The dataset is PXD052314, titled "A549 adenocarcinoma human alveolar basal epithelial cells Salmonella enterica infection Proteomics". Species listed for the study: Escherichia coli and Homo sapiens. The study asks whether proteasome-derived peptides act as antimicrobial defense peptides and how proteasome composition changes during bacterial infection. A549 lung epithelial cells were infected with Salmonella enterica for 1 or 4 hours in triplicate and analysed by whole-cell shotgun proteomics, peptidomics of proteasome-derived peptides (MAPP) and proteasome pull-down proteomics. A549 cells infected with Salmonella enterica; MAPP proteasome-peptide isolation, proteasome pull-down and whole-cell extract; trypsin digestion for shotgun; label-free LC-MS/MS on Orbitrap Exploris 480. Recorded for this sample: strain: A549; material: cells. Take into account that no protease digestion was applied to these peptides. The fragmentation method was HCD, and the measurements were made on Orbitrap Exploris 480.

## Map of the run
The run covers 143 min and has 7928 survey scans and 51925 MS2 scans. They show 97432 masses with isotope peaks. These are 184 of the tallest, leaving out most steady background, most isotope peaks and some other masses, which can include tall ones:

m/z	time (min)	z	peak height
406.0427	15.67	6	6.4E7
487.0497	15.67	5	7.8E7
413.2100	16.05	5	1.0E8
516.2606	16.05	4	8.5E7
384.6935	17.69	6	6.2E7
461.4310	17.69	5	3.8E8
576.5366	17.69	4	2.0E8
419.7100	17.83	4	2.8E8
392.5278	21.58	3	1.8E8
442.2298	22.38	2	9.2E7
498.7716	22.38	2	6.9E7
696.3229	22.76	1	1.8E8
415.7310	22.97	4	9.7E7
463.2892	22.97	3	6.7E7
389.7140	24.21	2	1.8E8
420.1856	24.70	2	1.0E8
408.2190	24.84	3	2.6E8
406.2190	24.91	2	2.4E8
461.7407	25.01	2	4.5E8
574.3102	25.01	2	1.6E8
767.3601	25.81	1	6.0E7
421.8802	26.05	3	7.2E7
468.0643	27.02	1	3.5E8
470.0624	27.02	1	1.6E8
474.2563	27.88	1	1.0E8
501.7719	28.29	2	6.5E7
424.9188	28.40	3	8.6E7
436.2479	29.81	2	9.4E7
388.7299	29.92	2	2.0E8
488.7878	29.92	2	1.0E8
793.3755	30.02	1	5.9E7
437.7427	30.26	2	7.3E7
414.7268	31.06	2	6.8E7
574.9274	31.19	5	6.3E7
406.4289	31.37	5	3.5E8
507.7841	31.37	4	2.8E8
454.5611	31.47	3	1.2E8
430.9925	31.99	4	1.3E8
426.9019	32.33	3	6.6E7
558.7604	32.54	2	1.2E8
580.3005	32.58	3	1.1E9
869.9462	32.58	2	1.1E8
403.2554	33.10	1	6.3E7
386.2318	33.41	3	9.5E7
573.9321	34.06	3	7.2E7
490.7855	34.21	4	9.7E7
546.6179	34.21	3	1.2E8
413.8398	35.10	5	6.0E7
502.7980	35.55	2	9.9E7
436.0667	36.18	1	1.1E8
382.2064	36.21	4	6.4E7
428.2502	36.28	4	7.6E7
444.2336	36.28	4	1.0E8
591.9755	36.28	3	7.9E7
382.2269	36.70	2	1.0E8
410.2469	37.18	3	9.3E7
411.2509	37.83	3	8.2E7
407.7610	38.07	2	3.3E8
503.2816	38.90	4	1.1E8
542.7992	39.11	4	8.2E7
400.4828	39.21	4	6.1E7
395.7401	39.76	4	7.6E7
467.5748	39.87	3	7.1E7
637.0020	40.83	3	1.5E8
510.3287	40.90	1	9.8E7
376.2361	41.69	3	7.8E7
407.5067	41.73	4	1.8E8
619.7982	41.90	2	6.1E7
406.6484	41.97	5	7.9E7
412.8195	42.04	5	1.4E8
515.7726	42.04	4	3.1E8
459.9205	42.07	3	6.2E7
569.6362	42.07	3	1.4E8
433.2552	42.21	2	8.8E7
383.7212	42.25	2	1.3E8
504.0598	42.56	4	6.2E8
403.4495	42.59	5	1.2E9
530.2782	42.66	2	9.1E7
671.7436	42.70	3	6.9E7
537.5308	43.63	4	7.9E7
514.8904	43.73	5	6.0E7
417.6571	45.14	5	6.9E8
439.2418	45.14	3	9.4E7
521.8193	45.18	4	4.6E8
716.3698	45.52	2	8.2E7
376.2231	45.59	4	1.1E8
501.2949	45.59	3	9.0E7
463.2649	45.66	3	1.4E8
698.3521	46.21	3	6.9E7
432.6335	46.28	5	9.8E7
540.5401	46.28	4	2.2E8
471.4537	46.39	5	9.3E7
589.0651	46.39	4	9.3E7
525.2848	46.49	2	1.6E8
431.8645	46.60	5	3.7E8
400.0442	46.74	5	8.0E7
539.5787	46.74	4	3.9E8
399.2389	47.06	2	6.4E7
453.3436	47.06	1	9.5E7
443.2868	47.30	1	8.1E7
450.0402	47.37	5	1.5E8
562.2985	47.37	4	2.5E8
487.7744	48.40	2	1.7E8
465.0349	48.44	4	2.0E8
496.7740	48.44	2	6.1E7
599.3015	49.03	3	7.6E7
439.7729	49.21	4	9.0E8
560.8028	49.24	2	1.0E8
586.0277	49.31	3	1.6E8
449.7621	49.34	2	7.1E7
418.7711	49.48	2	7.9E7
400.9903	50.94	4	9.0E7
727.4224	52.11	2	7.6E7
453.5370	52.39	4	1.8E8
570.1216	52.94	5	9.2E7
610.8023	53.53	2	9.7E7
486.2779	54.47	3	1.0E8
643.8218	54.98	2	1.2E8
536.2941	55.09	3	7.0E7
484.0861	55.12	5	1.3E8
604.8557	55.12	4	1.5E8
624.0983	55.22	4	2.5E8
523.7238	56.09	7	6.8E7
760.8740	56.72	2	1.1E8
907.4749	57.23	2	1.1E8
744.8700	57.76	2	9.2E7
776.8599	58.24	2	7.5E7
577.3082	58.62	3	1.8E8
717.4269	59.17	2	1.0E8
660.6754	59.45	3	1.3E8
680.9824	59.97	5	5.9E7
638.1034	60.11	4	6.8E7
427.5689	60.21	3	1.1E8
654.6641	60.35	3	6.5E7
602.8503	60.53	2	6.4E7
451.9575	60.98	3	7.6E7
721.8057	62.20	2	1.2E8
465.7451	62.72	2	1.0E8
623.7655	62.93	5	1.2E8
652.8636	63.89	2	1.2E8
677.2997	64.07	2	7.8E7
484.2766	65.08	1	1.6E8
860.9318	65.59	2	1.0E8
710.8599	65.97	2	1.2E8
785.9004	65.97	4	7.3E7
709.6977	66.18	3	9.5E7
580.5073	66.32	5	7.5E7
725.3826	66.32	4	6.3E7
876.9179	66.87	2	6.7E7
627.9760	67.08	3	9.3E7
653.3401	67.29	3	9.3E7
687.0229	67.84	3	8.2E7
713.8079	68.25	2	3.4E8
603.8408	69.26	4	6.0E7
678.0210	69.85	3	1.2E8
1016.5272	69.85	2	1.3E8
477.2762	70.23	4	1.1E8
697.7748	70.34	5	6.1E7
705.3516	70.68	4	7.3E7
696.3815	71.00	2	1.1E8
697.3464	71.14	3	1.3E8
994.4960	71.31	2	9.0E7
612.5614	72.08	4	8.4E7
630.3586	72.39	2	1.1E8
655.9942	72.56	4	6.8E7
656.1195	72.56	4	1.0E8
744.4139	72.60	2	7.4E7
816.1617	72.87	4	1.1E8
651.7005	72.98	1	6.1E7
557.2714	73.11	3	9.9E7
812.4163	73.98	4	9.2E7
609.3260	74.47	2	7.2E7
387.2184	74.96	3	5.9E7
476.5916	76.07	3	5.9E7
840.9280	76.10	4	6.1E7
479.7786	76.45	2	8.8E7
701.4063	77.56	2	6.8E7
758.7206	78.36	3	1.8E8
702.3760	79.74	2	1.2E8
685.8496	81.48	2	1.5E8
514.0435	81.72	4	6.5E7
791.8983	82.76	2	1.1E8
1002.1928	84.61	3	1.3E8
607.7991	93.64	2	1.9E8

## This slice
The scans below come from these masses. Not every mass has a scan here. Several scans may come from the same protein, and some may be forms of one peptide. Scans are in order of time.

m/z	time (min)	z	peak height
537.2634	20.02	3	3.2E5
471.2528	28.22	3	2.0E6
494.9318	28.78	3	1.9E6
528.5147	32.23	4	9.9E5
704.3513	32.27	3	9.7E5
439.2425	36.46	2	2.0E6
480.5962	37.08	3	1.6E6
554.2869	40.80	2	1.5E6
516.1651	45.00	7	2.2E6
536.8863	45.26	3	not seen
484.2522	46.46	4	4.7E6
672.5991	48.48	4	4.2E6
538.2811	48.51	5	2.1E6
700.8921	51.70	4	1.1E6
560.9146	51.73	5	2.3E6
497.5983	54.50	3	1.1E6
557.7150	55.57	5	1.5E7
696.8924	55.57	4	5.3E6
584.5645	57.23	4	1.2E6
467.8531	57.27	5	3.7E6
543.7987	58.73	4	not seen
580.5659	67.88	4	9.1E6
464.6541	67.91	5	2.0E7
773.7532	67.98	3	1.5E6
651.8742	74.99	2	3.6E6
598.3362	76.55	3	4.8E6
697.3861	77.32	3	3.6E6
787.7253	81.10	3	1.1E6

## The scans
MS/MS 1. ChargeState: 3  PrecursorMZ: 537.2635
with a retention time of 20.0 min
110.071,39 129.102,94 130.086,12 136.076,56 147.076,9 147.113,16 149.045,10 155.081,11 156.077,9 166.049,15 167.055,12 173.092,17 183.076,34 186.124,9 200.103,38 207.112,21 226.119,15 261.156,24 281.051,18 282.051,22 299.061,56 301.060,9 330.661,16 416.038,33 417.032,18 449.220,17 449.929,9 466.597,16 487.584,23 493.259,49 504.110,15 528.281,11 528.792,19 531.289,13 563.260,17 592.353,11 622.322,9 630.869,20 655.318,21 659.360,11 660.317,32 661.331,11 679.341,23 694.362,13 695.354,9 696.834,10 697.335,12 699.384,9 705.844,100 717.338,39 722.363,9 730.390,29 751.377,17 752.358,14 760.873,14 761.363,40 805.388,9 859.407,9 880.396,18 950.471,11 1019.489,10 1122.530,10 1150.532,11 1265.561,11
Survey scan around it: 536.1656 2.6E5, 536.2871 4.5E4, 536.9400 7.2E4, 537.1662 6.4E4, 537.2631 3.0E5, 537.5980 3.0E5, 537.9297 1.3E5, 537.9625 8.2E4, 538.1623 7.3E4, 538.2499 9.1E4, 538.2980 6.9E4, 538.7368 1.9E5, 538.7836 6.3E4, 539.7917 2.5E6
Peptide matches:
  AQTTRTAYGPNGMNK 99%
Protein: T-complex protein 1 subunit theta (CCT8, P50990)
What each peak is: 705.844 = y13²⁺, 129.102 = y1-H2O, 136.076 = immonium Y, 761.363 = y14-NH3²⁺, 717.338 = y7, 200.103 = b2, 183.076 = b2-NH3, 660.317 = y6, 730.390 = b7, 261.156 = y2, 655.318 = y12²⁺, 880.396 = y8, 173.092 = internal TA, 563.260 = y5, 449.220 = y4, 147.113 = y1, 330.661 = y6²⁺, 760.873 = y14-H2O²⁺, 697.335 = y13-NH3²⁺, 130.086 = y1-NH3, 155.081 = internal GP, 950.471 = b9, 696.834 = y13-H2O²⁺, 805.388 = prec²⁺

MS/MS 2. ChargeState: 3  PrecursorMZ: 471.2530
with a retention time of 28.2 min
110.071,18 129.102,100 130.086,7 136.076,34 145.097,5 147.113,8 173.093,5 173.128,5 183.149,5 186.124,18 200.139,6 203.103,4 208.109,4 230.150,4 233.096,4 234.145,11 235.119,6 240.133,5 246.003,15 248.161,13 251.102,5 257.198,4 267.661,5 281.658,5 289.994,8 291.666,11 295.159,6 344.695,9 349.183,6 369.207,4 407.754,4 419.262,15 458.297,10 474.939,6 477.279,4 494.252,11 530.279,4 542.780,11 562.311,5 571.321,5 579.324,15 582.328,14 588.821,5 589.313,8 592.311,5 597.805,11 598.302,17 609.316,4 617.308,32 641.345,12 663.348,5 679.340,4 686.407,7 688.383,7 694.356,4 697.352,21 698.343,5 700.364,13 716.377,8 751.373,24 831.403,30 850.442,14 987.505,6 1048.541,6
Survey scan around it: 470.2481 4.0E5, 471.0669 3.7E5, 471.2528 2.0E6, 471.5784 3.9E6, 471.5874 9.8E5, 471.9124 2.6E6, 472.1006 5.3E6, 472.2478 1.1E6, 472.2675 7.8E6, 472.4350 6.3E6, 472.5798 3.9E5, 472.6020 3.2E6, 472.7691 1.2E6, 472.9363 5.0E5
Peptide matches:
  AKQPHVGDYRQL 99%
Protein: Proteasome activator complex subunit 1 (PSME1, Q06323)
What each peak is: 136.076 = immonium Y, 751.373 = y6, 110.071 = immonium H, 598.302 = y10-NH3²⁺, 579.324 = y4, 850.442 = y7, 542.780 = y9²⁺, 597.805 = y10-H2O²⁺, 494.252 = y8²⁺, 987.505 = y8, 200.139 = b2, 281.658 = b5²⁺, 562.311 = b5, 694.356 = y5
Another precursor seems to contribute: MERLSVDYGKKS, charge 3, m/z 471.58; its peaks: 234.145 = y2, 419.262 = y4, 530.279 = b4, 582.328 = y5, 617.308 = b5, 697.352 = y6, 716.377 = b6, 831.403 = b7

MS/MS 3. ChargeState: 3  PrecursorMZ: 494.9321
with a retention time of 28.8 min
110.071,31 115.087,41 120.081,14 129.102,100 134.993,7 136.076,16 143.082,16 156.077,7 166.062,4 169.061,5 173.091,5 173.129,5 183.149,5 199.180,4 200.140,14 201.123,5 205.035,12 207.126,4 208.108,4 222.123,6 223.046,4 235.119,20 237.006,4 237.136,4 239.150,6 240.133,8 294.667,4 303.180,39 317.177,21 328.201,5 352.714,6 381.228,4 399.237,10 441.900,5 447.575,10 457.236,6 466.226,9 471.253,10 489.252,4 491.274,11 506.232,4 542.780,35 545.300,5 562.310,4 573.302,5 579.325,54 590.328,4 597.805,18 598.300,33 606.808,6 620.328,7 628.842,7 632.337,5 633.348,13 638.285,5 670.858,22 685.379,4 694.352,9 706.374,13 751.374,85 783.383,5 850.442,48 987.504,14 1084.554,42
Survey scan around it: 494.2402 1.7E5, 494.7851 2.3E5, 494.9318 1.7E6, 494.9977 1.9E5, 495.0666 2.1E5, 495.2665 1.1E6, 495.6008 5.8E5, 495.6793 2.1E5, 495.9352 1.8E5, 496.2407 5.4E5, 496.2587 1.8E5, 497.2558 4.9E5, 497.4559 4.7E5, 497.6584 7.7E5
Relative to scan 2, the neutral mass is about 71.04 Da heavier. The peaks in common include scan 2's y4, y5, y6, y7, y8 and y9²⁺. Shifted by that mass, divided by the ion's charge: scan 2's b5 to 633.348 (b6 here), b5²⁺ to 317.177 (b6²⁺ here).
Peptide matches:
  AAKQPHVGDYRQL 99%
Protein: Proteasome activator complex subunit 1 (PSME1, Q06323)
What each peak is: 751.374 = y6, 579.325 = y4, 850.442 = y7, 1084.554 = y9, 115.087 = a2, 542.780 = y9²⁺, 598.300 = y10-NH3²⁺, 110.071 = immonium H, 670.858 = y11²⁺, 317.177 = b6²⁺, 235.119 = internal PH, 597.805 = y10-H2O²⁺, 136.076 = immonium Y, 143.082 = b2, 987.504 = y8, 200.140 = internal AK, 706.374 = y12²⁺, 633.348 = b6, 491.274 = internal KQPH, 471.253 = y12³⁺, 447.575 = y11³⁺, 399.237 = b4, 694.352 = y5, 240.133 = b5-NH3²⁺, 606.808 = y10²⁺, 328.201 = internal AKQ, 506.232 = internal PHVGD, 381.228 = b4-H2O, 237.136 = internal HV, 489.252 = prec-NH3³⁺, 207.126 = internal PH-CO

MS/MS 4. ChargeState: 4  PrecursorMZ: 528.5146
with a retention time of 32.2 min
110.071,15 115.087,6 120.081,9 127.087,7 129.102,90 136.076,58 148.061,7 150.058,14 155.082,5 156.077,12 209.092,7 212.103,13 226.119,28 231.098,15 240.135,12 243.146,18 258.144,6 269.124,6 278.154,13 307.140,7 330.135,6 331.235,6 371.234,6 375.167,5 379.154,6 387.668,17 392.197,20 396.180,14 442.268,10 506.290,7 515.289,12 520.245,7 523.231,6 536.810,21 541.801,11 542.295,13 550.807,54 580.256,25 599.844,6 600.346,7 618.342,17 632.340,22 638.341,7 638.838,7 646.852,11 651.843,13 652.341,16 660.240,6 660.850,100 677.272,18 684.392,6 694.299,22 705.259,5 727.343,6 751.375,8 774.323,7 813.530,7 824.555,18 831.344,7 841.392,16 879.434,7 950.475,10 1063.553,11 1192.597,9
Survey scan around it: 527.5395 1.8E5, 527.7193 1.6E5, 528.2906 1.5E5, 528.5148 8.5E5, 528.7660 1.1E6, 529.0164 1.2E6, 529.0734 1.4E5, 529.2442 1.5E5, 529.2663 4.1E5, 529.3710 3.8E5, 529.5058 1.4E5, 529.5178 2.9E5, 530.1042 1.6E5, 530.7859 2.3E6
Peptide matches:
  KELAQTTRTAYGPNGMNKM 99%
Protein: T-complex protein 1 subunit theta (CCT8, P50990)
What each peak is: 660.850 = b12²⁺, 136.076 = immonium Y, 550.807 = b10²⁺, 580.256 = y5, 632.340 = b11²⁺, 694.299 = y6, 392.197 = y3, 677.272 = y6-NH3, 243.146 = internal NK, 387.668 = y7-NH3²⁺, 652.341 = b12-NH3²⁺, 150.058 = y1, 396.180 = y7²⁺, 278.154 = y2, 651.843 = b12-H2O²⁺, 542.295 = b10-NH3²⁺, 212.103 = internal PN, 515.289 = b9²⁺, 240.135 = b2-H2O, 541.801 = b10-H2O²⁺, 442.268 = b4, 774.323 = y7-NH3, 127.087 = internal GP-CO, 831.344 = y8-NH3, 506.290 = b9-H2O²⁺, 371.234 = b3, 269.124 = internal GPN, 523.231 = y4, 258.144 = b2, 155.082 = internal GP, 375.167 = y3-NH3

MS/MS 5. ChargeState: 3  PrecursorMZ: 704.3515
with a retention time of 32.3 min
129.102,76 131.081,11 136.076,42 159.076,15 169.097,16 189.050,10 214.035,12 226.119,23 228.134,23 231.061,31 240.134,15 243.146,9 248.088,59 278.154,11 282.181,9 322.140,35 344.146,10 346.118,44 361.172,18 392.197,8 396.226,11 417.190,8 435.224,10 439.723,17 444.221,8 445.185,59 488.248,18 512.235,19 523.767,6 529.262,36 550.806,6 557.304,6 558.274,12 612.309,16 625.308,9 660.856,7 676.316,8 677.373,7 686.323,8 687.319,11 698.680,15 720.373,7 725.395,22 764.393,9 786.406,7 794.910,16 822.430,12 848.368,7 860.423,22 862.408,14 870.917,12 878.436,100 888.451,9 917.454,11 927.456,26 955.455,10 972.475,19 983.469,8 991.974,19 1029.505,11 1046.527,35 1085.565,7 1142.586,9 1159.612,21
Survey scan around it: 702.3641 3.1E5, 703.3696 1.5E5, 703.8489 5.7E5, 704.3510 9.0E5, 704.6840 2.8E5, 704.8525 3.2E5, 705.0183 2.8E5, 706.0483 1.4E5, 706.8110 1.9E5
The same neutral mass as scan 4, at another charge and at about the same time. The peaks in common include scan 4's b10²⁺, b12²⁺, y2 and y3.
Peptide matches:
  KELAQTTRTAYGPNGMNKM 99%
Protein: T-complex protein 1 subunit theta (CCT8, P50990)
What each peak is: 136.076 = immonium Y, 927.456 = y17²⁺, 860.423 = b16²⁺, 991.974 = y18²⁺, 972.475 = b18-H2O²⁺, 794.910 = b15²⁺, 698.680 = prec-NH3³⁺, 240.134 = b2-H2O, 862.408 = y16-NH3²⁺, 870.917 = y16²⁺, 278.154 = y2, 917.454 = b17²⁺, 983.469 = y18-NH3²⁺, 392.197 = y3, 660.856 = b12²⁺, 848.368 = y8, 786.406 = b15-NH3²⁺, 550.806 = b10²⁺

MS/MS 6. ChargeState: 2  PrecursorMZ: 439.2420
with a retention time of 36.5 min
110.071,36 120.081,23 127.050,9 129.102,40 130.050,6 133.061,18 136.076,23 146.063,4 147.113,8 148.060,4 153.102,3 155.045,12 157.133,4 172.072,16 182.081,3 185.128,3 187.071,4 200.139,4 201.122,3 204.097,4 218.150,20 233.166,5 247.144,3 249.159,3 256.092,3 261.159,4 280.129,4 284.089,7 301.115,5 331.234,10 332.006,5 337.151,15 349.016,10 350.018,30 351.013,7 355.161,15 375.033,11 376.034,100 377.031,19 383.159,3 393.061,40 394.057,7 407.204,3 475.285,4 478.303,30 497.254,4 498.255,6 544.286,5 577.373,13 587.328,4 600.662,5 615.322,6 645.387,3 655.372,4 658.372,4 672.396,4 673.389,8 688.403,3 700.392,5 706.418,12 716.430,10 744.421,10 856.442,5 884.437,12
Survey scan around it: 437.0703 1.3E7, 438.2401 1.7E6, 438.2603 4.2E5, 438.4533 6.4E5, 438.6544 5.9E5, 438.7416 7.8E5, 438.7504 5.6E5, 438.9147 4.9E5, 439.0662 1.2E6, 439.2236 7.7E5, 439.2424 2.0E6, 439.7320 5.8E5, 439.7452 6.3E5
Peptide matches:
  GNEVFLAK 99%
Protein: T-complex protein 1 subunit theta (CCT8, P50990)
What each peak is: 129.102 = y1-H2O, 478.303 = y4, 120.081 = immonium F, 218.150 = y2, 172.072 = b2, 577.373 = y5, 706.418 = y6, 155.045 = b2-NH3, 331.234 = y3, 147.113 = y1, 284.089 = b3-NH3, 301.115 = b3, 200.139 = y2-H2O, 383.159 = b4-NH3, 688.403 = y6-H2O, 201.122 = y2-NH3

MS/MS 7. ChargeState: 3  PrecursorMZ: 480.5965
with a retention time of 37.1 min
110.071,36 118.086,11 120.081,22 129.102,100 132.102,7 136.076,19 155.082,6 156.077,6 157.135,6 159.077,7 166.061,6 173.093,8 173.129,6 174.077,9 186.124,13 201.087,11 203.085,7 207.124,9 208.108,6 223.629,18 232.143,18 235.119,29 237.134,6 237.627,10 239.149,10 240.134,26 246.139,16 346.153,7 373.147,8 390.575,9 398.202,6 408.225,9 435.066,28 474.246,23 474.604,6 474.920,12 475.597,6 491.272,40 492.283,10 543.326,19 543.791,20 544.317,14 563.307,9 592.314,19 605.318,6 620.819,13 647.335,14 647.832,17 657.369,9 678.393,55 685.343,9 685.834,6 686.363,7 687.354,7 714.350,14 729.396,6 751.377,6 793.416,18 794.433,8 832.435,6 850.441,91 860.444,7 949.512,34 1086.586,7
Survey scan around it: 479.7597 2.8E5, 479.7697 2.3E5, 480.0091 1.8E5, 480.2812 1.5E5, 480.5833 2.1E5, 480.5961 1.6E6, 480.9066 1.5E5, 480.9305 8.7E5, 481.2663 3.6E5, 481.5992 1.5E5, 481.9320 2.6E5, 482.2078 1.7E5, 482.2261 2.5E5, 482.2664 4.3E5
Peptide matches:
  KQPHVGDYRQLV 99%
Protein: Proteasome activator complex subunit 1 (PSME1, Q06323)
What each peak is: 850.441 = y7, 678.393 = y5, 491.272 = b4, 110.071 = immonium H, 949.512 = y8, 235.119 = internal PH, 240.134 = b2-NH3, 474.246 = b4-NH3, 120.081 = b2-H2O²⁺, 543.791 = y9²⁺, 592.314 = y10²⁺, 136.076 = immonium Y, 793.416 = y6, 647.832 = y11-NH3²⁺, 246.139 = b4²⁺, 647.335 = y11-H2O²⁺, 474.920 = prec-NH3³⁺, 118.086 = y1, 237.627 = b4-NH3²⁺, 239.149 = b2-H2O, 207.124 = internal PH-CO, 237.134 = b4-H2O²⁺, 832.435 = y7-H2O, 605.318 = b10²⁺

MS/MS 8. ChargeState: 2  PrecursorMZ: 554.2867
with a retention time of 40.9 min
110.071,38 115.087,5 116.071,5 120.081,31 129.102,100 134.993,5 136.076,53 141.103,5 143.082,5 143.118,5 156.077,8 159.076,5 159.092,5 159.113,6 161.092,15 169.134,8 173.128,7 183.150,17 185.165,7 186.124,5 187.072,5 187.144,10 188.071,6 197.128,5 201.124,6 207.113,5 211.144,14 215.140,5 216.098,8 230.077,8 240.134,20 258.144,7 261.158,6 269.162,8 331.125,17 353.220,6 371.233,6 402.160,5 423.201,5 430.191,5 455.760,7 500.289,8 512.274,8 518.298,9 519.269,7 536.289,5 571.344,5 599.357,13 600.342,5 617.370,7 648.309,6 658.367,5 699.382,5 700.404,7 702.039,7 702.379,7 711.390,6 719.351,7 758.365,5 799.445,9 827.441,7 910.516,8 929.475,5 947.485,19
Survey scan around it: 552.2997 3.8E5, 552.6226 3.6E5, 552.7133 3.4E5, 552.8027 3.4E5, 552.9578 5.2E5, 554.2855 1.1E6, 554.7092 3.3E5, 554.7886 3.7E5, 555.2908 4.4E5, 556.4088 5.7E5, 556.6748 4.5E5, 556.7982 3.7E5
Peptide matches:
  EKLFVTNDAA 95%
Protein: T-complex protein 1 subunit theta (CCT8, P50990)
What each peak is: 120.081 = immonium F, 240.134 = b2-H2O, 947.485 = b8, 331.125 = internal TND, 161.092 = y2, 599.357 = b5-H2O, 518.298 = b4, 500.289 = b4-H2O, 617.370 = b5, 258.144 = b2, 700.404 = b6-H2O, 353.220 = b3-H2O, 371.233 = b3, 600.342 = b5-NH3, 929.475 = b8-H2O, 402.160 = internal TNDA, 143.082 = y2-H2O, 430.191 = internal VTND

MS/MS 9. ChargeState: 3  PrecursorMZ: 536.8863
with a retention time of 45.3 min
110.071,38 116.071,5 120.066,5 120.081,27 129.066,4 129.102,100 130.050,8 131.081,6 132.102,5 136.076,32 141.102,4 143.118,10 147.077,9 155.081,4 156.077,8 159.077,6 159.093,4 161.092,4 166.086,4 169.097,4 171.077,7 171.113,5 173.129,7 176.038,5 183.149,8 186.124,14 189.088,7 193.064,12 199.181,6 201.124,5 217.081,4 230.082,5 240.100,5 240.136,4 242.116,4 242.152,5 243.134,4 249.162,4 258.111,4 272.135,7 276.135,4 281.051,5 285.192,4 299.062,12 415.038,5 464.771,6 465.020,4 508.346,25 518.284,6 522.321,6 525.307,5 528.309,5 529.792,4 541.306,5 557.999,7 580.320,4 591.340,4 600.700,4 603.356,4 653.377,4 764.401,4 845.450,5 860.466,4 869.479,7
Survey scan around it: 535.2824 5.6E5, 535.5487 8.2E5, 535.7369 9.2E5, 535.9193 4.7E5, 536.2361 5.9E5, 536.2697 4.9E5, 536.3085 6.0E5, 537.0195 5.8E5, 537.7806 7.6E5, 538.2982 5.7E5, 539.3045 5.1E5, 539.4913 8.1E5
Peptide matches: not identified

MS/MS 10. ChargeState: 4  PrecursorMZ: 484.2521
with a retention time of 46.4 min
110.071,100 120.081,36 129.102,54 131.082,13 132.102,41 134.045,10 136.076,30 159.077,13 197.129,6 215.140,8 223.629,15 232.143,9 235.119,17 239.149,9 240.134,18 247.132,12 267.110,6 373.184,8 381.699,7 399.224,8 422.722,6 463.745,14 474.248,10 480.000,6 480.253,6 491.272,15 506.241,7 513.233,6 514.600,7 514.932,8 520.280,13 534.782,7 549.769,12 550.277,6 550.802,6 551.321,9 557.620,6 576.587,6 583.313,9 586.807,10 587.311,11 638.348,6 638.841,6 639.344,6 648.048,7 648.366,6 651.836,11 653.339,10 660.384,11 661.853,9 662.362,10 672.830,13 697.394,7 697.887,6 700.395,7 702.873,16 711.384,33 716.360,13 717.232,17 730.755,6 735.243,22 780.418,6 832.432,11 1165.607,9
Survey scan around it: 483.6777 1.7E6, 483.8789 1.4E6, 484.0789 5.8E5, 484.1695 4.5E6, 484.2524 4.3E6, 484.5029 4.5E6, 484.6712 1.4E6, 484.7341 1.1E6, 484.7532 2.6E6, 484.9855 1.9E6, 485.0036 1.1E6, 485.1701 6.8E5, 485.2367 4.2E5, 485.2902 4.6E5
Peptide matches:
  KQPHVGDYRQLVHELD 99%
Protein: Proteasome activator complex subunit 1 (PSME1, Q06323)
What each peak is: 110.071 = immonium H, 120.081 = b2-H2O²⁺, 711.384 = b12²⁺, 136.076 = immonium Y, 240.134 = b2-NH3, 235.119 = internal PH, 702.873 = b12-NH3²⁺, 491.272 = b4, 672.830 = y11²⁺, 520.280 = b13³⁺, 247.132 = y2, 587.311 = y9²⁺+i, 586.807 = y9²⁺, 134.045 = y1, 474.248 = b4-NH3, 653.339 = b11-NH3²⁺, 661.853 = b11²⁺, 239.149 = b2-H2O, 373.184 = b7-NH3²⁺, 381.699 = b7²⁺, 267.110 = internal HE, 513.233 = y4, 480.000 = prec-NH3⁴⁺, 480.253 = prec-NH3⁴⁺+i

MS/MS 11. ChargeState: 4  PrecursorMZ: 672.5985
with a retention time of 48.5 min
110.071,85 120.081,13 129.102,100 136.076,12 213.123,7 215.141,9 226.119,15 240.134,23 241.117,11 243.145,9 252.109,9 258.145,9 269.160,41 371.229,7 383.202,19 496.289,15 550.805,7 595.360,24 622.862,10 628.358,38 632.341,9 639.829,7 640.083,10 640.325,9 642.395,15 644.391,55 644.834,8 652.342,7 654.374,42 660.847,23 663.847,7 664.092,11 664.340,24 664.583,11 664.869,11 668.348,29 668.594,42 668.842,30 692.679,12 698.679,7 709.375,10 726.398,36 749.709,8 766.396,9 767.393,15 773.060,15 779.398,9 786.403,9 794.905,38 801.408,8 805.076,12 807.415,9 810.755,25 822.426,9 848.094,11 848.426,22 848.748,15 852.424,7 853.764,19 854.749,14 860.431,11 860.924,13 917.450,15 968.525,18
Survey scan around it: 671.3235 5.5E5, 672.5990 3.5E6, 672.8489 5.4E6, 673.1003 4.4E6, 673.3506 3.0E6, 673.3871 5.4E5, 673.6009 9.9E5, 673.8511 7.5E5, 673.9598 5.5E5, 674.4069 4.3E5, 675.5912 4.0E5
Compared with scan 5, the neutral mass is about 576.33 Da heavier. Shared peaks include that scan's b10²⁺, b12²⁺, b15²⁺, b16²⁺ and b17²⁺. Moved by the same mass: that scan's y3 to 968.525 (y8 here).
Peptide matches:
  KELAQTTRTAYGPNGMNKMVINHL 99%
Protein: T-complex protein 1 subunit theta (CCT8, P50990)
What each peak is: 110.071 = immonium H, 668.594 = prec-NH3⁴⁺+i, 269.160 = y2, 794.905 = b15²⁺, 726.398 = y6, 668.842 = prec-NH3⁴⁺+2i, 668.348 = prec-NH3⁴⁺, 810.755 = y22³⁺, 595.360 = y5, 660.847 = b12²⁺, 240.134 = b2-H2O, 853.764 = y23³⁺, 383.202 = y3, 968.525 = y8, 773.060 = y21³⁺, 496.289 = y4, 917.450 = b17²⁺, 136.076 = immonium Y, 860.431 = b16²⁺, 241.117 = b2-NH3, 709.375 = b13²⁺, 786.403 = b15-NH3²⁺, 632.341 = b11²⁺, 258.145 = b2, 243.145 = internal NK, 766.396 = b14²⁺, 252.109 = internal NH, 652.342 = b12-NH3²⁺, 550.805 = b10²⁺, 371.229 = b3, 213.123 = b4-NH3²⁺

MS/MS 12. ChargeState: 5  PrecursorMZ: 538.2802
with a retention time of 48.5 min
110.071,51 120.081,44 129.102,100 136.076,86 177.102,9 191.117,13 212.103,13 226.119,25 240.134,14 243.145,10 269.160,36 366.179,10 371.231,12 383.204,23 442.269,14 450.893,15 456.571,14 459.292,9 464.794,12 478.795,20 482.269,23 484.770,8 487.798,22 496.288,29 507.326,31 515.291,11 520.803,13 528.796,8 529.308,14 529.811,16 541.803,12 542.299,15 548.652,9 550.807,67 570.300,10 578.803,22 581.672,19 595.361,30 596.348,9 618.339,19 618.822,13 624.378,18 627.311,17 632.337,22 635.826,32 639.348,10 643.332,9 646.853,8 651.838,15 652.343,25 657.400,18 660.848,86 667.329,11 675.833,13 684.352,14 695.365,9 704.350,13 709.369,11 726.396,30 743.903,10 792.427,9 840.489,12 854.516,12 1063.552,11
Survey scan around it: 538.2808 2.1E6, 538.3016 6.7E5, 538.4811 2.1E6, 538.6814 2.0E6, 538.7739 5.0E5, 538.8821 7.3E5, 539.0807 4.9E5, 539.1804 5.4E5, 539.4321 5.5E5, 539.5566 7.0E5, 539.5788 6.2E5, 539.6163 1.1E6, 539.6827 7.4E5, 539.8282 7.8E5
The same neutral mass as scan 11, at another charge and at about the same time. Shared peaks include that scan's b11²⁺, b12²⁺, b13²⁺, y2, y3, y4, y5 and y6.
Peptide matches:
  KELAQTTRTAYGPNGMNKMVINHL 99%
Protein: T-complex protein 1 subunit theta (CCT8, P50990)
What each peak is: 660.848 = b12²⁺, 136.076 = immonium Y, 550.807 = b10²⁺, 110.071 = immonium H, 269.160 = y2, 635.826 = y11²⁺, 595.361 = y5, 726.396 = y6, 496.288 = y4, 652.343 = b12-NH3²⁺, 383.204 = y3, 578.803 = y10²⁺, 632.337 = b11²⁺, 627.311 = y11-NH3²⁺, 651.838 = b12-H2O²⁺, 542.299 = b10-NH3²⁺, 456.571 = y12³⁺, 240.134 = b2-H2O, 442.269 = b4, 684.352 = y12²⁺, 675.833 = y12-NH3²⁺, 212.103 = internal PN, 704.350 = y13-NH3²⁺, 371.231 = b3, 541.803 = b10-H2O²⁺, 709.369 = b13²⁺, 515.291 = b9²⁺, 243.145 = internal NK, 366.179 = y3-NH3, 484.770 = y8²⁺

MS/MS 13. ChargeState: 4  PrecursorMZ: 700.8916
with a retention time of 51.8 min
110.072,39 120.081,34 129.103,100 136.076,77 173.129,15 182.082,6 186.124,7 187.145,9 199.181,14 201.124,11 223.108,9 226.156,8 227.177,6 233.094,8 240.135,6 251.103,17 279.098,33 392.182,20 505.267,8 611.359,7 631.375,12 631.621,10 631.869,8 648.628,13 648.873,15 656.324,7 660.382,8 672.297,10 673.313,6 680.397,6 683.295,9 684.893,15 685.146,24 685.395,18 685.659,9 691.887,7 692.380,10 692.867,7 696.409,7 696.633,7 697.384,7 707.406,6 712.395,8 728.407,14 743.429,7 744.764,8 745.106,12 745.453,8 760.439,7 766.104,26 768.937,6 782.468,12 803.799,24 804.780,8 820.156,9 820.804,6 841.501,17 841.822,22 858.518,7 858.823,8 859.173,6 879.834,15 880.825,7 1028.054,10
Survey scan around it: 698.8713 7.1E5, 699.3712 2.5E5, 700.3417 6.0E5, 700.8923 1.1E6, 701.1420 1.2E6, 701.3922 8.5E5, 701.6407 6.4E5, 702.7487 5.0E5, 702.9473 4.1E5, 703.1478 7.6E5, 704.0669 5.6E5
Peptide matches:
  YDIILKNFEKLKKPRGETKGM(ox)IY 90%
Protein: Proteasome activator complex subunit 1 (PSME1, Q06323)
What each peak is: 136.076 = immonium Y, 120.081 = immonium F, 279.098 = b2, 766.104 = y19³⁺, 803.799 = y20³⁺, 685.146 = prec-CH4SO⁴⁺+i, 392.182 = b3, 685.395 = prec-CH4SO⁴⁺+2i, 251.103 = a2, 841.501 = y21³⁺, 879.834 = y22³⁺, 684.893 = prec-CH4SO⁴⁺, 728.407 = y18³⁺, 631.375 = y21⁴⁺, 631.621 = y21⁴⁺+i, 1028.054 = y17²⁺, 712.395 = y12²⁺, 505.267 = b4, 631.869 = y21⁴⁺+2i, 696.633 = prec-NH3⁴⁺, 768.937 = y13²⁺, 182.082 = y1, 680.397 = b11-H2O²⁺

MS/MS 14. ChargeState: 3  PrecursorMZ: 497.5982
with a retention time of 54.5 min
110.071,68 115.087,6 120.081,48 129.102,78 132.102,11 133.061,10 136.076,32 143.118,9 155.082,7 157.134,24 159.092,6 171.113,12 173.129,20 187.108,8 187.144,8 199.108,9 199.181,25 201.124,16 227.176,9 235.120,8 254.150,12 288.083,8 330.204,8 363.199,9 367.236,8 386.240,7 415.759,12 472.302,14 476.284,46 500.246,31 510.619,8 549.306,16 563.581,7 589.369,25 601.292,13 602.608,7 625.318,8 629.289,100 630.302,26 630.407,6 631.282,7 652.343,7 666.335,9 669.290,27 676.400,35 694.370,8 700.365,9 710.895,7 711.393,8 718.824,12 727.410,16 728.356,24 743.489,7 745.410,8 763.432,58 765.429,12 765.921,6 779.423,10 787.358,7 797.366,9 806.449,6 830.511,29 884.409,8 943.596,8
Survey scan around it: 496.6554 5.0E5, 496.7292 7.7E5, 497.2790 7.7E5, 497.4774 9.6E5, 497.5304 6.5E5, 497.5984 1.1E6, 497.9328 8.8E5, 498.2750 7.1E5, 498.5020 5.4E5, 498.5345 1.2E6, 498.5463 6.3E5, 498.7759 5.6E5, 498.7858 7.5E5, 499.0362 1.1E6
Peptide matches:
  RDIDEVSSLLRTS 99%
Protein: T-complex protein 1 subunit theta (CCT8, P50990)
What each peak is: 629.289 = b5, 763.432 = y7, 476.284 = y4, 676.400 = y6, 500.246 = b4, 589.369 = y5, 728.356 = b6, 601.292 = a5, 700.365 = a6, 363.199 = y3, 884.409 = b8-H2O
Another precursor seems to contribute: GSKIYVDDGLISLQVKQK, charge 4, m/z 498.53; its peaks: 386.240 = b4, 549.306 = b5, 830.511 = y7, 943.596 = y8

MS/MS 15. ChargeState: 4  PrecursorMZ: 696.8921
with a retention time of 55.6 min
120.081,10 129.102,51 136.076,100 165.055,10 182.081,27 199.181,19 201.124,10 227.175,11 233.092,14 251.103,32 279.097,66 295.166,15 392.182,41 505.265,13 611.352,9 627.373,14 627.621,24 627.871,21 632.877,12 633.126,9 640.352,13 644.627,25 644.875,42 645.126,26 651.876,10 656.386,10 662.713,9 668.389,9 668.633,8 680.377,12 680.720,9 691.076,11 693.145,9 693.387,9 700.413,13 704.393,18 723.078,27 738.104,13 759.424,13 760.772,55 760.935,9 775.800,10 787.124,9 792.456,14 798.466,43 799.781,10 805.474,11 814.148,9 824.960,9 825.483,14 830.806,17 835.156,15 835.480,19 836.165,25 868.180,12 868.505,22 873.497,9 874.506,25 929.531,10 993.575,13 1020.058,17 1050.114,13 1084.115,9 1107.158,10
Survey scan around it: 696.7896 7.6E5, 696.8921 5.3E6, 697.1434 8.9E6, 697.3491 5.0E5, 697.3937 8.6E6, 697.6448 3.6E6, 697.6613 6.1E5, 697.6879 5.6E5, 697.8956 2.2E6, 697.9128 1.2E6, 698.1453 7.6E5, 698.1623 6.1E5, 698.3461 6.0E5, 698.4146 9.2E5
Against scan 13, this peptide measures about 16.00 Da lighter. Shared peaks include that scan's b2, b3, b4 and y1. Moved by the same mass, divided by the ion's charge: scan 13's y12²⁺ to 704.393, y13²⁺ to 760.935, y17²⁺ to 1020.058, y18³⁺ to 723.078, y19³⁺ to 760.772.
Peptide matches:
  YDIILKNFEKLKKPRGETKGMIY 99%
Protein: Proteasome activator complex subunit 1 (PSME1, Q06323)
What each peak is: 136.076 = immonium Y, 279.097 = b2, 760.772 = y19³⁺, 798.466 = y20³⁺, 392.182 = b3, 251.103 = a2, 182.081 = y1, 723.078 = y18³⁺, 836.165 = y21³⁺, 874.506 = y22³⁺, 627.621 = y21⁴⁺+i, 868.505 = b22³⁺, 627.871 = y21⁴⁺+2i, 199.181 = internal II-CO, 704.393 = y12²⁺, 830.806 = b21³⁺, 1020.058 = y17²⁺, 295.166 = y2, 627.373 = y21⁴⁺, 640.352 = y11²⁺, 505.265 = b4, 680.377 = y17³⁺, 227.175 = internal II, 120.081 = immonium F, 787.124 = b20³⁺, 760.935 = y13²⁺, 1084.115 = y18²⁺

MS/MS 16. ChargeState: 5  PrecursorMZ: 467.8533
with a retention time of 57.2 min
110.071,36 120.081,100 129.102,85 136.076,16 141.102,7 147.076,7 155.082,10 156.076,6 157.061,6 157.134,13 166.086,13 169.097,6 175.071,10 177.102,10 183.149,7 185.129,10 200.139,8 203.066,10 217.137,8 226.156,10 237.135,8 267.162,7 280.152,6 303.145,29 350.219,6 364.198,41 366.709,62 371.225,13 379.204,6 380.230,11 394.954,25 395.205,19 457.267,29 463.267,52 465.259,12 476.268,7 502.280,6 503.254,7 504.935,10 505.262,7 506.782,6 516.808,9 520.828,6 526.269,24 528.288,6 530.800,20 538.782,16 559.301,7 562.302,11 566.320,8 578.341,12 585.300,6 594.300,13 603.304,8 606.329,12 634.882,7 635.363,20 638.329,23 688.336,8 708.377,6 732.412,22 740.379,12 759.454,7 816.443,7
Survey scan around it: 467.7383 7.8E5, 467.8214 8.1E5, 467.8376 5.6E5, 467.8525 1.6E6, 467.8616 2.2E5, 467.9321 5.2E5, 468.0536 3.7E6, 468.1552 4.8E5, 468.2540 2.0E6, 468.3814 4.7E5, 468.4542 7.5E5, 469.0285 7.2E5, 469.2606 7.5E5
Peptide matches:
  (ac)-ALHVPKAPGFAQM(ox)LKEGAKHF 99%
Protein: T-complex protein 1 subunit theta (CCT8, P50990)
What each peak is: 120.081 = immonium F, 463.267 = b4, 364.198 = b3, 110.071 = immonium H, 457.267 = b9²⁺, 303.145 = y2, 526.269 = y14³⁺, 638.329 = y11²⁺, 530.800 = b10²⁺, 538.782 = y9²⁺, 594.300 = y10-NH3²⁺, 371.225 = b7-H2O²⁺, 166.086 = y1, 740.379 = y13²⁺, 465.259 = y8²⁺, 606.329 = y11-CH4SO²⁺, 380.230 = b7²⁺, 226.156 = internal PK, 155.082 = internal PG, 237.135 = internal HV, 688.336 = y6, 566.320 = b11²⁺, 200.139 = internal KA, 816.443 = y7, 759.454 = b7, 141.102 = internal AP-CO, 559.301 = y5, 506.782 = y9-CH4SO²⁺, 280.152 = y5²⁺, 169.097 = internal AP, 350.219 = internal LHV, 502.280 = y4, 708.377 = y13-CH4SO²⁺

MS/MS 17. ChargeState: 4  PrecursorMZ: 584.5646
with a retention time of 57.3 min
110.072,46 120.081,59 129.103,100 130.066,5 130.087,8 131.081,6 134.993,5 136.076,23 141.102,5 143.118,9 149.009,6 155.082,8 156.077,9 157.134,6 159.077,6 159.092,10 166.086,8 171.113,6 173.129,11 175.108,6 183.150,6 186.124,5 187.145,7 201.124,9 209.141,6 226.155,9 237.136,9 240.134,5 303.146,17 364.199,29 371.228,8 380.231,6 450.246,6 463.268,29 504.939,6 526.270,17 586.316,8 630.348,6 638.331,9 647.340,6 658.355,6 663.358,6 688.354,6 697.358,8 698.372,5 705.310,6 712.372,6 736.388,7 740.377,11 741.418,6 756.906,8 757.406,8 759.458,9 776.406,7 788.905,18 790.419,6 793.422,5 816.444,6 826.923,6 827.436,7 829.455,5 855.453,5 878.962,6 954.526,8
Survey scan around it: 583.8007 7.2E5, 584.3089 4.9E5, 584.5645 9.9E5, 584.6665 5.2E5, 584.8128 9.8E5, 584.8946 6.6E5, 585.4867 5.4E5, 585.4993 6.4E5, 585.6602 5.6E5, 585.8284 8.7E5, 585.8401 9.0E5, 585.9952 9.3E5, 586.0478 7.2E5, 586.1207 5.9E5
The same neutral mass as scan 16, in a different charge state and at about the same time. The peaks in common include scan 16's b7, b7²⁺, y1, y2, y7, y11²⁺, y13²⁺ and y14³⁺.
Peptide matches:
  (ac)-ALHVPKAPGFAQM(ox)LKEGAKHF 99%
Protein: T-complex protein 1 subunit theta (CCT8, P50990)
What each peak is: 120.081 = immonium F, 110.072 = immonium H, 463.268 = b4, 364.199 = b3, 788.905 = y14²⁺, 303.146 = y2, 526.270 = y14³⁺, 740.377 = y13²⁺, 759.458 = b7, 638.331 = y11²⁺, 757.406 = y14-CH4SO²⁺+i, 166.086 = y1, 756.906 = y14-CH4SO²⁺, 371.228 = b7-H2O²⁺, 816.444 = y7, 380.231 = b7²⁺, 630.348 = b12²⁺

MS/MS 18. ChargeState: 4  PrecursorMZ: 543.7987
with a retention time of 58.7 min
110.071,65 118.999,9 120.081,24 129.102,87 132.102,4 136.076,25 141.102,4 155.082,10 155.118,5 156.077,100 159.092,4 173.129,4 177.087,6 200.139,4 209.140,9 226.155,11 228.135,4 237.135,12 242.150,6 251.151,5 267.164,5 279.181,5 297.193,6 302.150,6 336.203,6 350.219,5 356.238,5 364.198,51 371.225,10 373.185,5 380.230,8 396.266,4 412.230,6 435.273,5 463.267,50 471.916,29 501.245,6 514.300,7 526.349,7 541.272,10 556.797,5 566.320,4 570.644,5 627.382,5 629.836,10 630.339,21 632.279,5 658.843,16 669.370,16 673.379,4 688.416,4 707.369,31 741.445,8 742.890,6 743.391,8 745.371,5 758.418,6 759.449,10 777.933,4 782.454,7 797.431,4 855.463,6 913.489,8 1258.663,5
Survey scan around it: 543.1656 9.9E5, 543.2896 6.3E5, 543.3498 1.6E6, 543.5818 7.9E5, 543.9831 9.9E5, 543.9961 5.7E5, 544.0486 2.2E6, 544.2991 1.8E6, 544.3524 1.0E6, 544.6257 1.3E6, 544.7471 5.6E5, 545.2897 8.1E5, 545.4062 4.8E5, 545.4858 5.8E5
Relative to scan 17, the neutral mass is about 163.06 Da lighter. Recurring here: scan 17's b3, b4, b7 and b7²⁺. Shifted by that mass, divided by the ion's charge: scan 17's y11²⁺ to 556.797 (y10²⁺ here), y13²⁺ to 658.843 (y12²⁺ here), y14²⁺ to 707.369 (y13²⁺ here), y14³⁺ to 471.916 (y13³⁺ here).
Peptide matches:
  (ac)-ALHVPKAPGFAQMLKEGAKH 99%
Protein: T-complex protein 1 subunit theta (CCT8, P50990)
What each peak is: 156.077 = y1, 110.071 = immonium H, 364.198 = b3, 463.267 = b4, 707.369 = y13²⁺, 471.916 = y13³⁺, 120.081 = immonium F, 658.843 = y12²⁺, 669.370 = y6, 237.135 = internal HV, 226.155 = internal PK, 541.272 = y5, 759.449 = b7, 371.225 = b7-H2O²⁺, 155.082 = internal PG, 209.140 = internal HV-CO, 380.230 = b7²⁺, 743.391 = y14²⁺+i, 741.445 = b7-H2O, 913.489 = y8, 782.454 = y7, 412.230 = y4, 855.463 = y16²⁺, 742.890 = y14²⁺, 297.193 = internal PKA, 501.245 = internal PGFAQ, 336.203 = a3, 302.150 = internal PGF, 556.797 = y10²⁺, 251.151 = internal LH, 373.185 = internal APGF, 350.219 = internal LHV, 570.644 = y16³⁺, 435.273 = a4, 200.139 = internal KA, 566.320 = b11²⁺, 688.416 = b6

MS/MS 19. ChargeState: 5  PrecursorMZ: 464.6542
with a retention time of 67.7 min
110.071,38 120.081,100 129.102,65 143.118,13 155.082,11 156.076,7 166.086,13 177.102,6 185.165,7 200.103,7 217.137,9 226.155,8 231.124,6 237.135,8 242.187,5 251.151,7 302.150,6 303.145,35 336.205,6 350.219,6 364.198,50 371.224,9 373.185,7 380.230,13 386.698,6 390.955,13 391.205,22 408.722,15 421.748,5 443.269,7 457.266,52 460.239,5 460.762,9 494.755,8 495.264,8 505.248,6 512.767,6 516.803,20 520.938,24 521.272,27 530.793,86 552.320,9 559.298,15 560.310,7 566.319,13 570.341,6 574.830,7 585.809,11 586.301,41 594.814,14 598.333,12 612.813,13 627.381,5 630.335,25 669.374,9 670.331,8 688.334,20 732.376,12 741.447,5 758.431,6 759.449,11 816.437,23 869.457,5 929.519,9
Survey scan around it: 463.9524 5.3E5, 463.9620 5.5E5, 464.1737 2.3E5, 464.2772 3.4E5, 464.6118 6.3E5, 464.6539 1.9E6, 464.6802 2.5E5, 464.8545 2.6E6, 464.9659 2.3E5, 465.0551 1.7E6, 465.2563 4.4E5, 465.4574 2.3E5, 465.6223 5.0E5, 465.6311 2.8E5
Relative to scan 17, this peptide measures about 15.99 Da lighter. The peaks in common include scan 17's b3, b7, b7²⁺, y1, y2 and y7. Moved by the same mass, divided by the ion's charge: scan 17's y11²⁺ to 630.335, y13²⁺ to 732.376, y14³⁺ to 520.938.
Peptide matches:
  (ac)-ALHVPKAPGFAQMLKEGAKHF 99%
Protein: T-complex protein 1 subunit theta (CCT8, P50990)
What each peak is: 120.081 = immonium F, 457.266 = b9²⁺, 364.198 = b3, 586.301 = y10-NH3²⁺, 110.071 = immonium H, 303.145 = y2, 521.272 = y14³⁺+i, 630.335 = y11²⁺, 520.938 = y14³⁺, 816.437 = y7, 688.334 = y6, 559.298 = y5, 408.722 = y7²⁺, 594.814 = y10²⁺, 166.086 = y1, 380.230 = b7²⁺, 566.319 = b11²⁺, 732.376 = y13²⁺, 598.333 = internal PKAPGF, 155.082 = internal PG, 759.449 = b7, 585.809 = y10-H2O²⁺, 371.224 = b7-H2O²⁺, 929.519 = y8, 670.331 = y6-H2O, 237.135 = internal HV, 226.155 = internal PK, 373.185 = internal APGF, 200.103 = internal AQ, 251.151 = internal LH, 302.150 = internal PGF, 350.219 = internal LHV, 336.205 = a3, 242.187 = internal LK, 741.447 = b7-H2O

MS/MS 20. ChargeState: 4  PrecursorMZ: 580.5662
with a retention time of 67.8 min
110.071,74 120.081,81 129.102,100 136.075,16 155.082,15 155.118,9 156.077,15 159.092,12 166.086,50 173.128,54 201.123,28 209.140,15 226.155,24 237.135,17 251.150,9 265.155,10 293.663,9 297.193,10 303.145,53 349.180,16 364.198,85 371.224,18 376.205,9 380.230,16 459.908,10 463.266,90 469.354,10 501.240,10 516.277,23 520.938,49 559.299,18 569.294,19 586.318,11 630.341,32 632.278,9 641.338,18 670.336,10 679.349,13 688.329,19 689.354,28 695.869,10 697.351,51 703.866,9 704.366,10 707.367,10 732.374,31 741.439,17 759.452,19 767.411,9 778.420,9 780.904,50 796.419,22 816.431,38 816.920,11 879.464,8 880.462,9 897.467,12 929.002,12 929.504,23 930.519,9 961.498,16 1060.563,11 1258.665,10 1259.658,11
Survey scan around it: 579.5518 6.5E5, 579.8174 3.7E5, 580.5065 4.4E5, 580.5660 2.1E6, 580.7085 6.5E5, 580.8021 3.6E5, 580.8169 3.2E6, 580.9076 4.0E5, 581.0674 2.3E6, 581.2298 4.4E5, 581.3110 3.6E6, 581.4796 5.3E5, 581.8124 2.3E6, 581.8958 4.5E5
The same neutral mass as scan 19, at another charge and at about the same time. Recurring here: scan 19's b7, b7²⁺, y1, y2, y5, y7, y13²⁺ and y14³⁺.
Peptide matches:
  (ac)-ALHVPKAPGFAQMLKEGAKHF 99%
Protein: T-complex protein 1 subunit theta (CCT8, P50990)
What each peak is: 463.266 = b4, 364.198 = b3, 120.081 = immonium F, 110.071 = immonium H, 303.145 = y2, 780.904 = y14²⁺, 166.086 = y1, 520.938 = y14³⁺, 816.431 = y7, 732.374 = y13²⁺, 226.155 = internal PK, 929.504 = y17²⁺+i, 759.452 = b7, 371.224 = b7-H2O²⁺, 559.299 = y5, 237.135 = internal HV, 741.439 = b7-H2O, 380.230 = b7²⁺, 155.082 = internal PG, 209.140 = internal HV-CO, 929.002 = y17²⁺, 1259.658 = y11, 1060.563 = y9, 670.336 = y6-H2O, 297.193 = internal PKA, 695.869 = b13²⁺, 704.366 = y12²⁺+i, 251.150 = internal LH, 880.462 = y16²⁺, 703.866 = y12²⁺

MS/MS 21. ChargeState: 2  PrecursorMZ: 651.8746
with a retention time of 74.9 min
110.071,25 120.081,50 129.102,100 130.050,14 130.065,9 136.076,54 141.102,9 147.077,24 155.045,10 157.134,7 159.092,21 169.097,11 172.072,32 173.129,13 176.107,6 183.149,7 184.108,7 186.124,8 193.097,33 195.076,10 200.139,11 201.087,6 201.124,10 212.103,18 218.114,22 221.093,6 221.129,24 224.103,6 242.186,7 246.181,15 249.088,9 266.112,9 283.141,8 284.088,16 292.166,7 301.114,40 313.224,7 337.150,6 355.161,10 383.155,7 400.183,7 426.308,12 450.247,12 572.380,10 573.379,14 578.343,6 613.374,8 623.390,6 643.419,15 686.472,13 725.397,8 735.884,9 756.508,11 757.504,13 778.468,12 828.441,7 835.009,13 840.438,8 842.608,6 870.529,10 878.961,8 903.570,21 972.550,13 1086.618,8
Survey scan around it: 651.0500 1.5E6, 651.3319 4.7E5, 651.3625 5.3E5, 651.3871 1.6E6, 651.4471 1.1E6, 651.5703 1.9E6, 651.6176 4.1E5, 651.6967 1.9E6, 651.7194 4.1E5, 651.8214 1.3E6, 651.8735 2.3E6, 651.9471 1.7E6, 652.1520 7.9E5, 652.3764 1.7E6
Relative to scan 6, the neutral mass is about 425.27 Da heavier. Recurring here: that scan's b2 and b3. Shifted by that mass: that scan's y1 to 572.380 (y5 here), y2 to 643.419 (y6 here), y3 to 756.508 (y7 here), y4 to 903.570 (y8 here).
Peptide matches:
  GNEVFLAKLIAQ 99%
Protein: T-complex protein 1 subunit theta (CCT8, P50990)
What each peak is: 120.081 = immonium F, 301.114 = b3, 172.072 = b2, 147.077 = y1, 218.114 = y2, 903.570 = y8, 284.088 = b3-NH3, 643.419 = y6, 130.050 = y1-NH3, 972.550 = b9, 426.308 = internal LAKL, 756.508 = y7, 155.045 = b2-NH3, 572.380 = y5, 383.155 = b4-NH3, 313.224 = internal LAK, 400.183 = b4, 201.087 = y2-NH3

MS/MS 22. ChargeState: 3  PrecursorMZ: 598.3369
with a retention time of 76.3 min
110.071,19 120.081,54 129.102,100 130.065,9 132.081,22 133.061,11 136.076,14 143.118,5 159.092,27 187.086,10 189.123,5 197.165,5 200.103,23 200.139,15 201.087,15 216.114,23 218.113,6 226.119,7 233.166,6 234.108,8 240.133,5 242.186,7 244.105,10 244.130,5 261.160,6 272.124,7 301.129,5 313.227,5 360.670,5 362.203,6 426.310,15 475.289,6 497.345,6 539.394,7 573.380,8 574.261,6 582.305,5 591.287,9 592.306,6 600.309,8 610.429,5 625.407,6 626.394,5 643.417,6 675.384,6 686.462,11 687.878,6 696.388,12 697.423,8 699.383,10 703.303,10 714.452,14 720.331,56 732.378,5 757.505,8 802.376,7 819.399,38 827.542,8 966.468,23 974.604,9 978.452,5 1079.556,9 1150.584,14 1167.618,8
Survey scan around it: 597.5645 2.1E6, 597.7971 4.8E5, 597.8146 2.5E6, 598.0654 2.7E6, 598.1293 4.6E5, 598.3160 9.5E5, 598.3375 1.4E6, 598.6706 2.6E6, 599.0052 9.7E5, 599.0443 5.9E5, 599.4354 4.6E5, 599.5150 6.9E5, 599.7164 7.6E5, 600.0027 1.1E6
Peptide matches:
  KQYGNEVFLAKLIAQA 99%
Protein: T-complex protein 1 subunit theta (CCT8, P50990)
What each peak is: 720.331 = b6, 120.081 = b2-H2O²⁺, 819.399 = b7, 966.468 = b8, 200.103 = y2-H2O, 426.310 = internal LAKL, 201.087 = y2-NH3, 200.139 = internal AK, 1150.584 = b10, 136.076 = immonium Y, 714.452 = y7, 696.388 = b12²⁺, 703.303 = b6-NH3, 974.604 = y9, 591.287 = b5, 1079.556 = b9, 827.542 = y8, 697.423 = y7-NH3, 242.186 = internal KL, 802.376 = b7-NH3, 272.124 = y3-NH3, 574.261 = b5-NH3, 233.166 = internal FL-CO, 218.113 = y2, 687.878 = b12-NH3²⁺, 643.417 = y6, 261.160 = internal FL, 360.670 = b6²⁺, 240.133 = b2-NH3

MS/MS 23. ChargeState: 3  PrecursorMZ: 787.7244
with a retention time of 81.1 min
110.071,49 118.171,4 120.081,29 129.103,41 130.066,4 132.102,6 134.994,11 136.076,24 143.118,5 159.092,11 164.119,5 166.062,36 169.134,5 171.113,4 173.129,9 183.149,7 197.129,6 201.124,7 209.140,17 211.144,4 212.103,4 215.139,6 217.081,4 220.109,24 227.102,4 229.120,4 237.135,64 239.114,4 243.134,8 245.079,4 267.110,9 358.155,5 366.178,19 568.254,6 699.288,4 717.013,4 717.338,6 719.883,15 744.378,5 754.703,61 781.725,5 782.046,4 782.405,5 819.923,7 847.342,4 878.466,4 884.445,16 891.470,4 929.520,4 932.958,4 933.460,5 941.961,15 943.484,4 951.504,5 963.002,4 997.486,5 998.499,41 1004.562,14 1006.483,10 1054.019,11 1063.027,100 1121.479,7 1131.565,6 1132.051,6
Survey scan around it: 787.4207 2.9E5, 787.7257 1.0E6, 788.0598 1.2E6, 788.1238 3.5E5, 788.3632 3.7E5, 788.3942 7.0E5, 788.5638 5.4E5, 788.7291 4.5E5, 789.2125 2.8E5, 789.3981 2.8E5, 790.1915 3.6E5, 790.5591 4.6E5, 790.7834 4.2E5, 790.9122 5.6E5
Peptide matches:
  VHELDEAEYRDIRLMVMEI 99%
Protein: Proteasome activator complex subunit 1 (PSME1, Q06323)
What each peak is: 1063.027 = y17²⁺, 237.135 = b2, 754.703 = y18³⁺, 110.071 = immonium H, 998.499 = y16²⁺, 136.076 = immonium Y, 366.178 = b3, 209.140 = a2, 884.445 = y14²⁺, 941.961 = y15²⁺, 719.883 = y11²⁺, 1004.562 = y8, 1054.019 = y17-H2O²⁺, 267.110 = internal HE, 243.134 = y2-H2O, 201.124 = internal LD-CO, 819.923 = y13²⁺, 132.102 = y1, 933.460 = y15-H2O²⁺+i, 781.725 = prec-H2O³⁺, 239.114 = internal HE-CO, 245.079 = internal DE, 782.046 = prec-NH3³⁺, 229.120 = internal LD, 932.958 = y15-H2O²⁺, 217.081 = internal DE-CO

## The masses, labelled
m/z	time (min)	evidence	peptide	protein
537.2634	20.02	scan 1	AQTTRTAYGPNGMNK	CCT8
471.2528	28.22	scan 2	AKQPHVGDYRQL	PSME1
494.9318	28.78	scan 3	AAKQPHVGDYRQL	PSME1
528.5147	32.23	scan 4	KELAQTTRTAYGPNGMNKM	CCT8
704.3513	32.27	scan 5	KELAQTTRTAYGPNGMNKM	CCT8
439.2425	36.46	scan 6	GNEVFLAK	CCT8
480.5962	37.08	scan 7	KQPHVGDYRQLV	PSME1
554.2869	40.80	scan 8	EKLFVTNDAA	CCT8
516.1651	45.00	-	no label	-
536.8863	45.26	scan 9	no label	-
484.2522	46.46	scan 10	KQPHVGDYRQLVHELD	PSME1
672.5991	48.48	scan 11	KELAQTTRTAYGPNGMNKMVINHL	CCT8
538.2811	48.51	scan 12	KELAQTTRTAYGPNGMNKMVINHL	CCT8
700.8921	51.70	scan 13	YDIILKNFEKLKKPRGETKGM(ox)IY	PSME1
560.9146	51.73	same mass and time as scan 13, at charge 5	YDIILKNFEKLKKPRGETKGM(ox)IY	PSME1
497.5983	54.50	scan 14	RDIDEVSSLLRTS	CCT8
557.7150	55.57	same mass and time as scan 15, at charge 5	YDIILKNFEKLKKPRGETKGMIY	PSME1
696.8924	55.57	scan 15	YDIILKNFEKLKKPRGETKGMIY	PSME1
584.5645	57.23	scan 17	(ac)-ALHVPKAPGFAQM(ox)LKEGAKHF	CCT8
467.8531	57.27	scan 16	(ac)-ALHVPKAPGFAQM(ox)LKEGAKHF	CCT8
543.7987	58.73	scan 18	(ac)-ALHVPKAPGFAQMLKEGAKH	CCT8
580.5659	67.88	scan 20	(ac)-ALHVPKAPGFAQMLKEGAKHF	CCT8
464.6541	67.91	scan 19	(ac)-ALHVPKAPGFAQMLKEGAKHF	CCT8
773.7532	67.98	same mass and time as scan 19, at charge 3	(ac)-ALHVPKAPGFAQMLKEGAKHF	CCT8
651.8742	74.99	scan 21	GNEVFLAKLIAQ	CCT8
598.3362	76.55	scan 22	KQYGNEVFLAKLIAQA	CCT8
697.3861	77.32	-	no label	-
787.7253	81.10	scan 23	VHELDEAEYRDIRLMVMEI	PSME1

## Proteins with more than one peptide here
- Scans 1, 4, 5, 6, 8, 11, 12, 14, 16, 17, 18, 19, 20, 21 and 22: 10 peptides of T-complex protein 1 subunit theta (CCT8, P50990). These scans cover residues 2-22, 37-70, 155-167 and 171-186 of its 548 residues.
- Scans 2, 3, 7, 10, 13, 15 and 23: 6 peptides of Proteasome activator complex subunit 1 (PSME1, Q06323). These scans cover residues 188-219 and 227-249 of its 249 residues.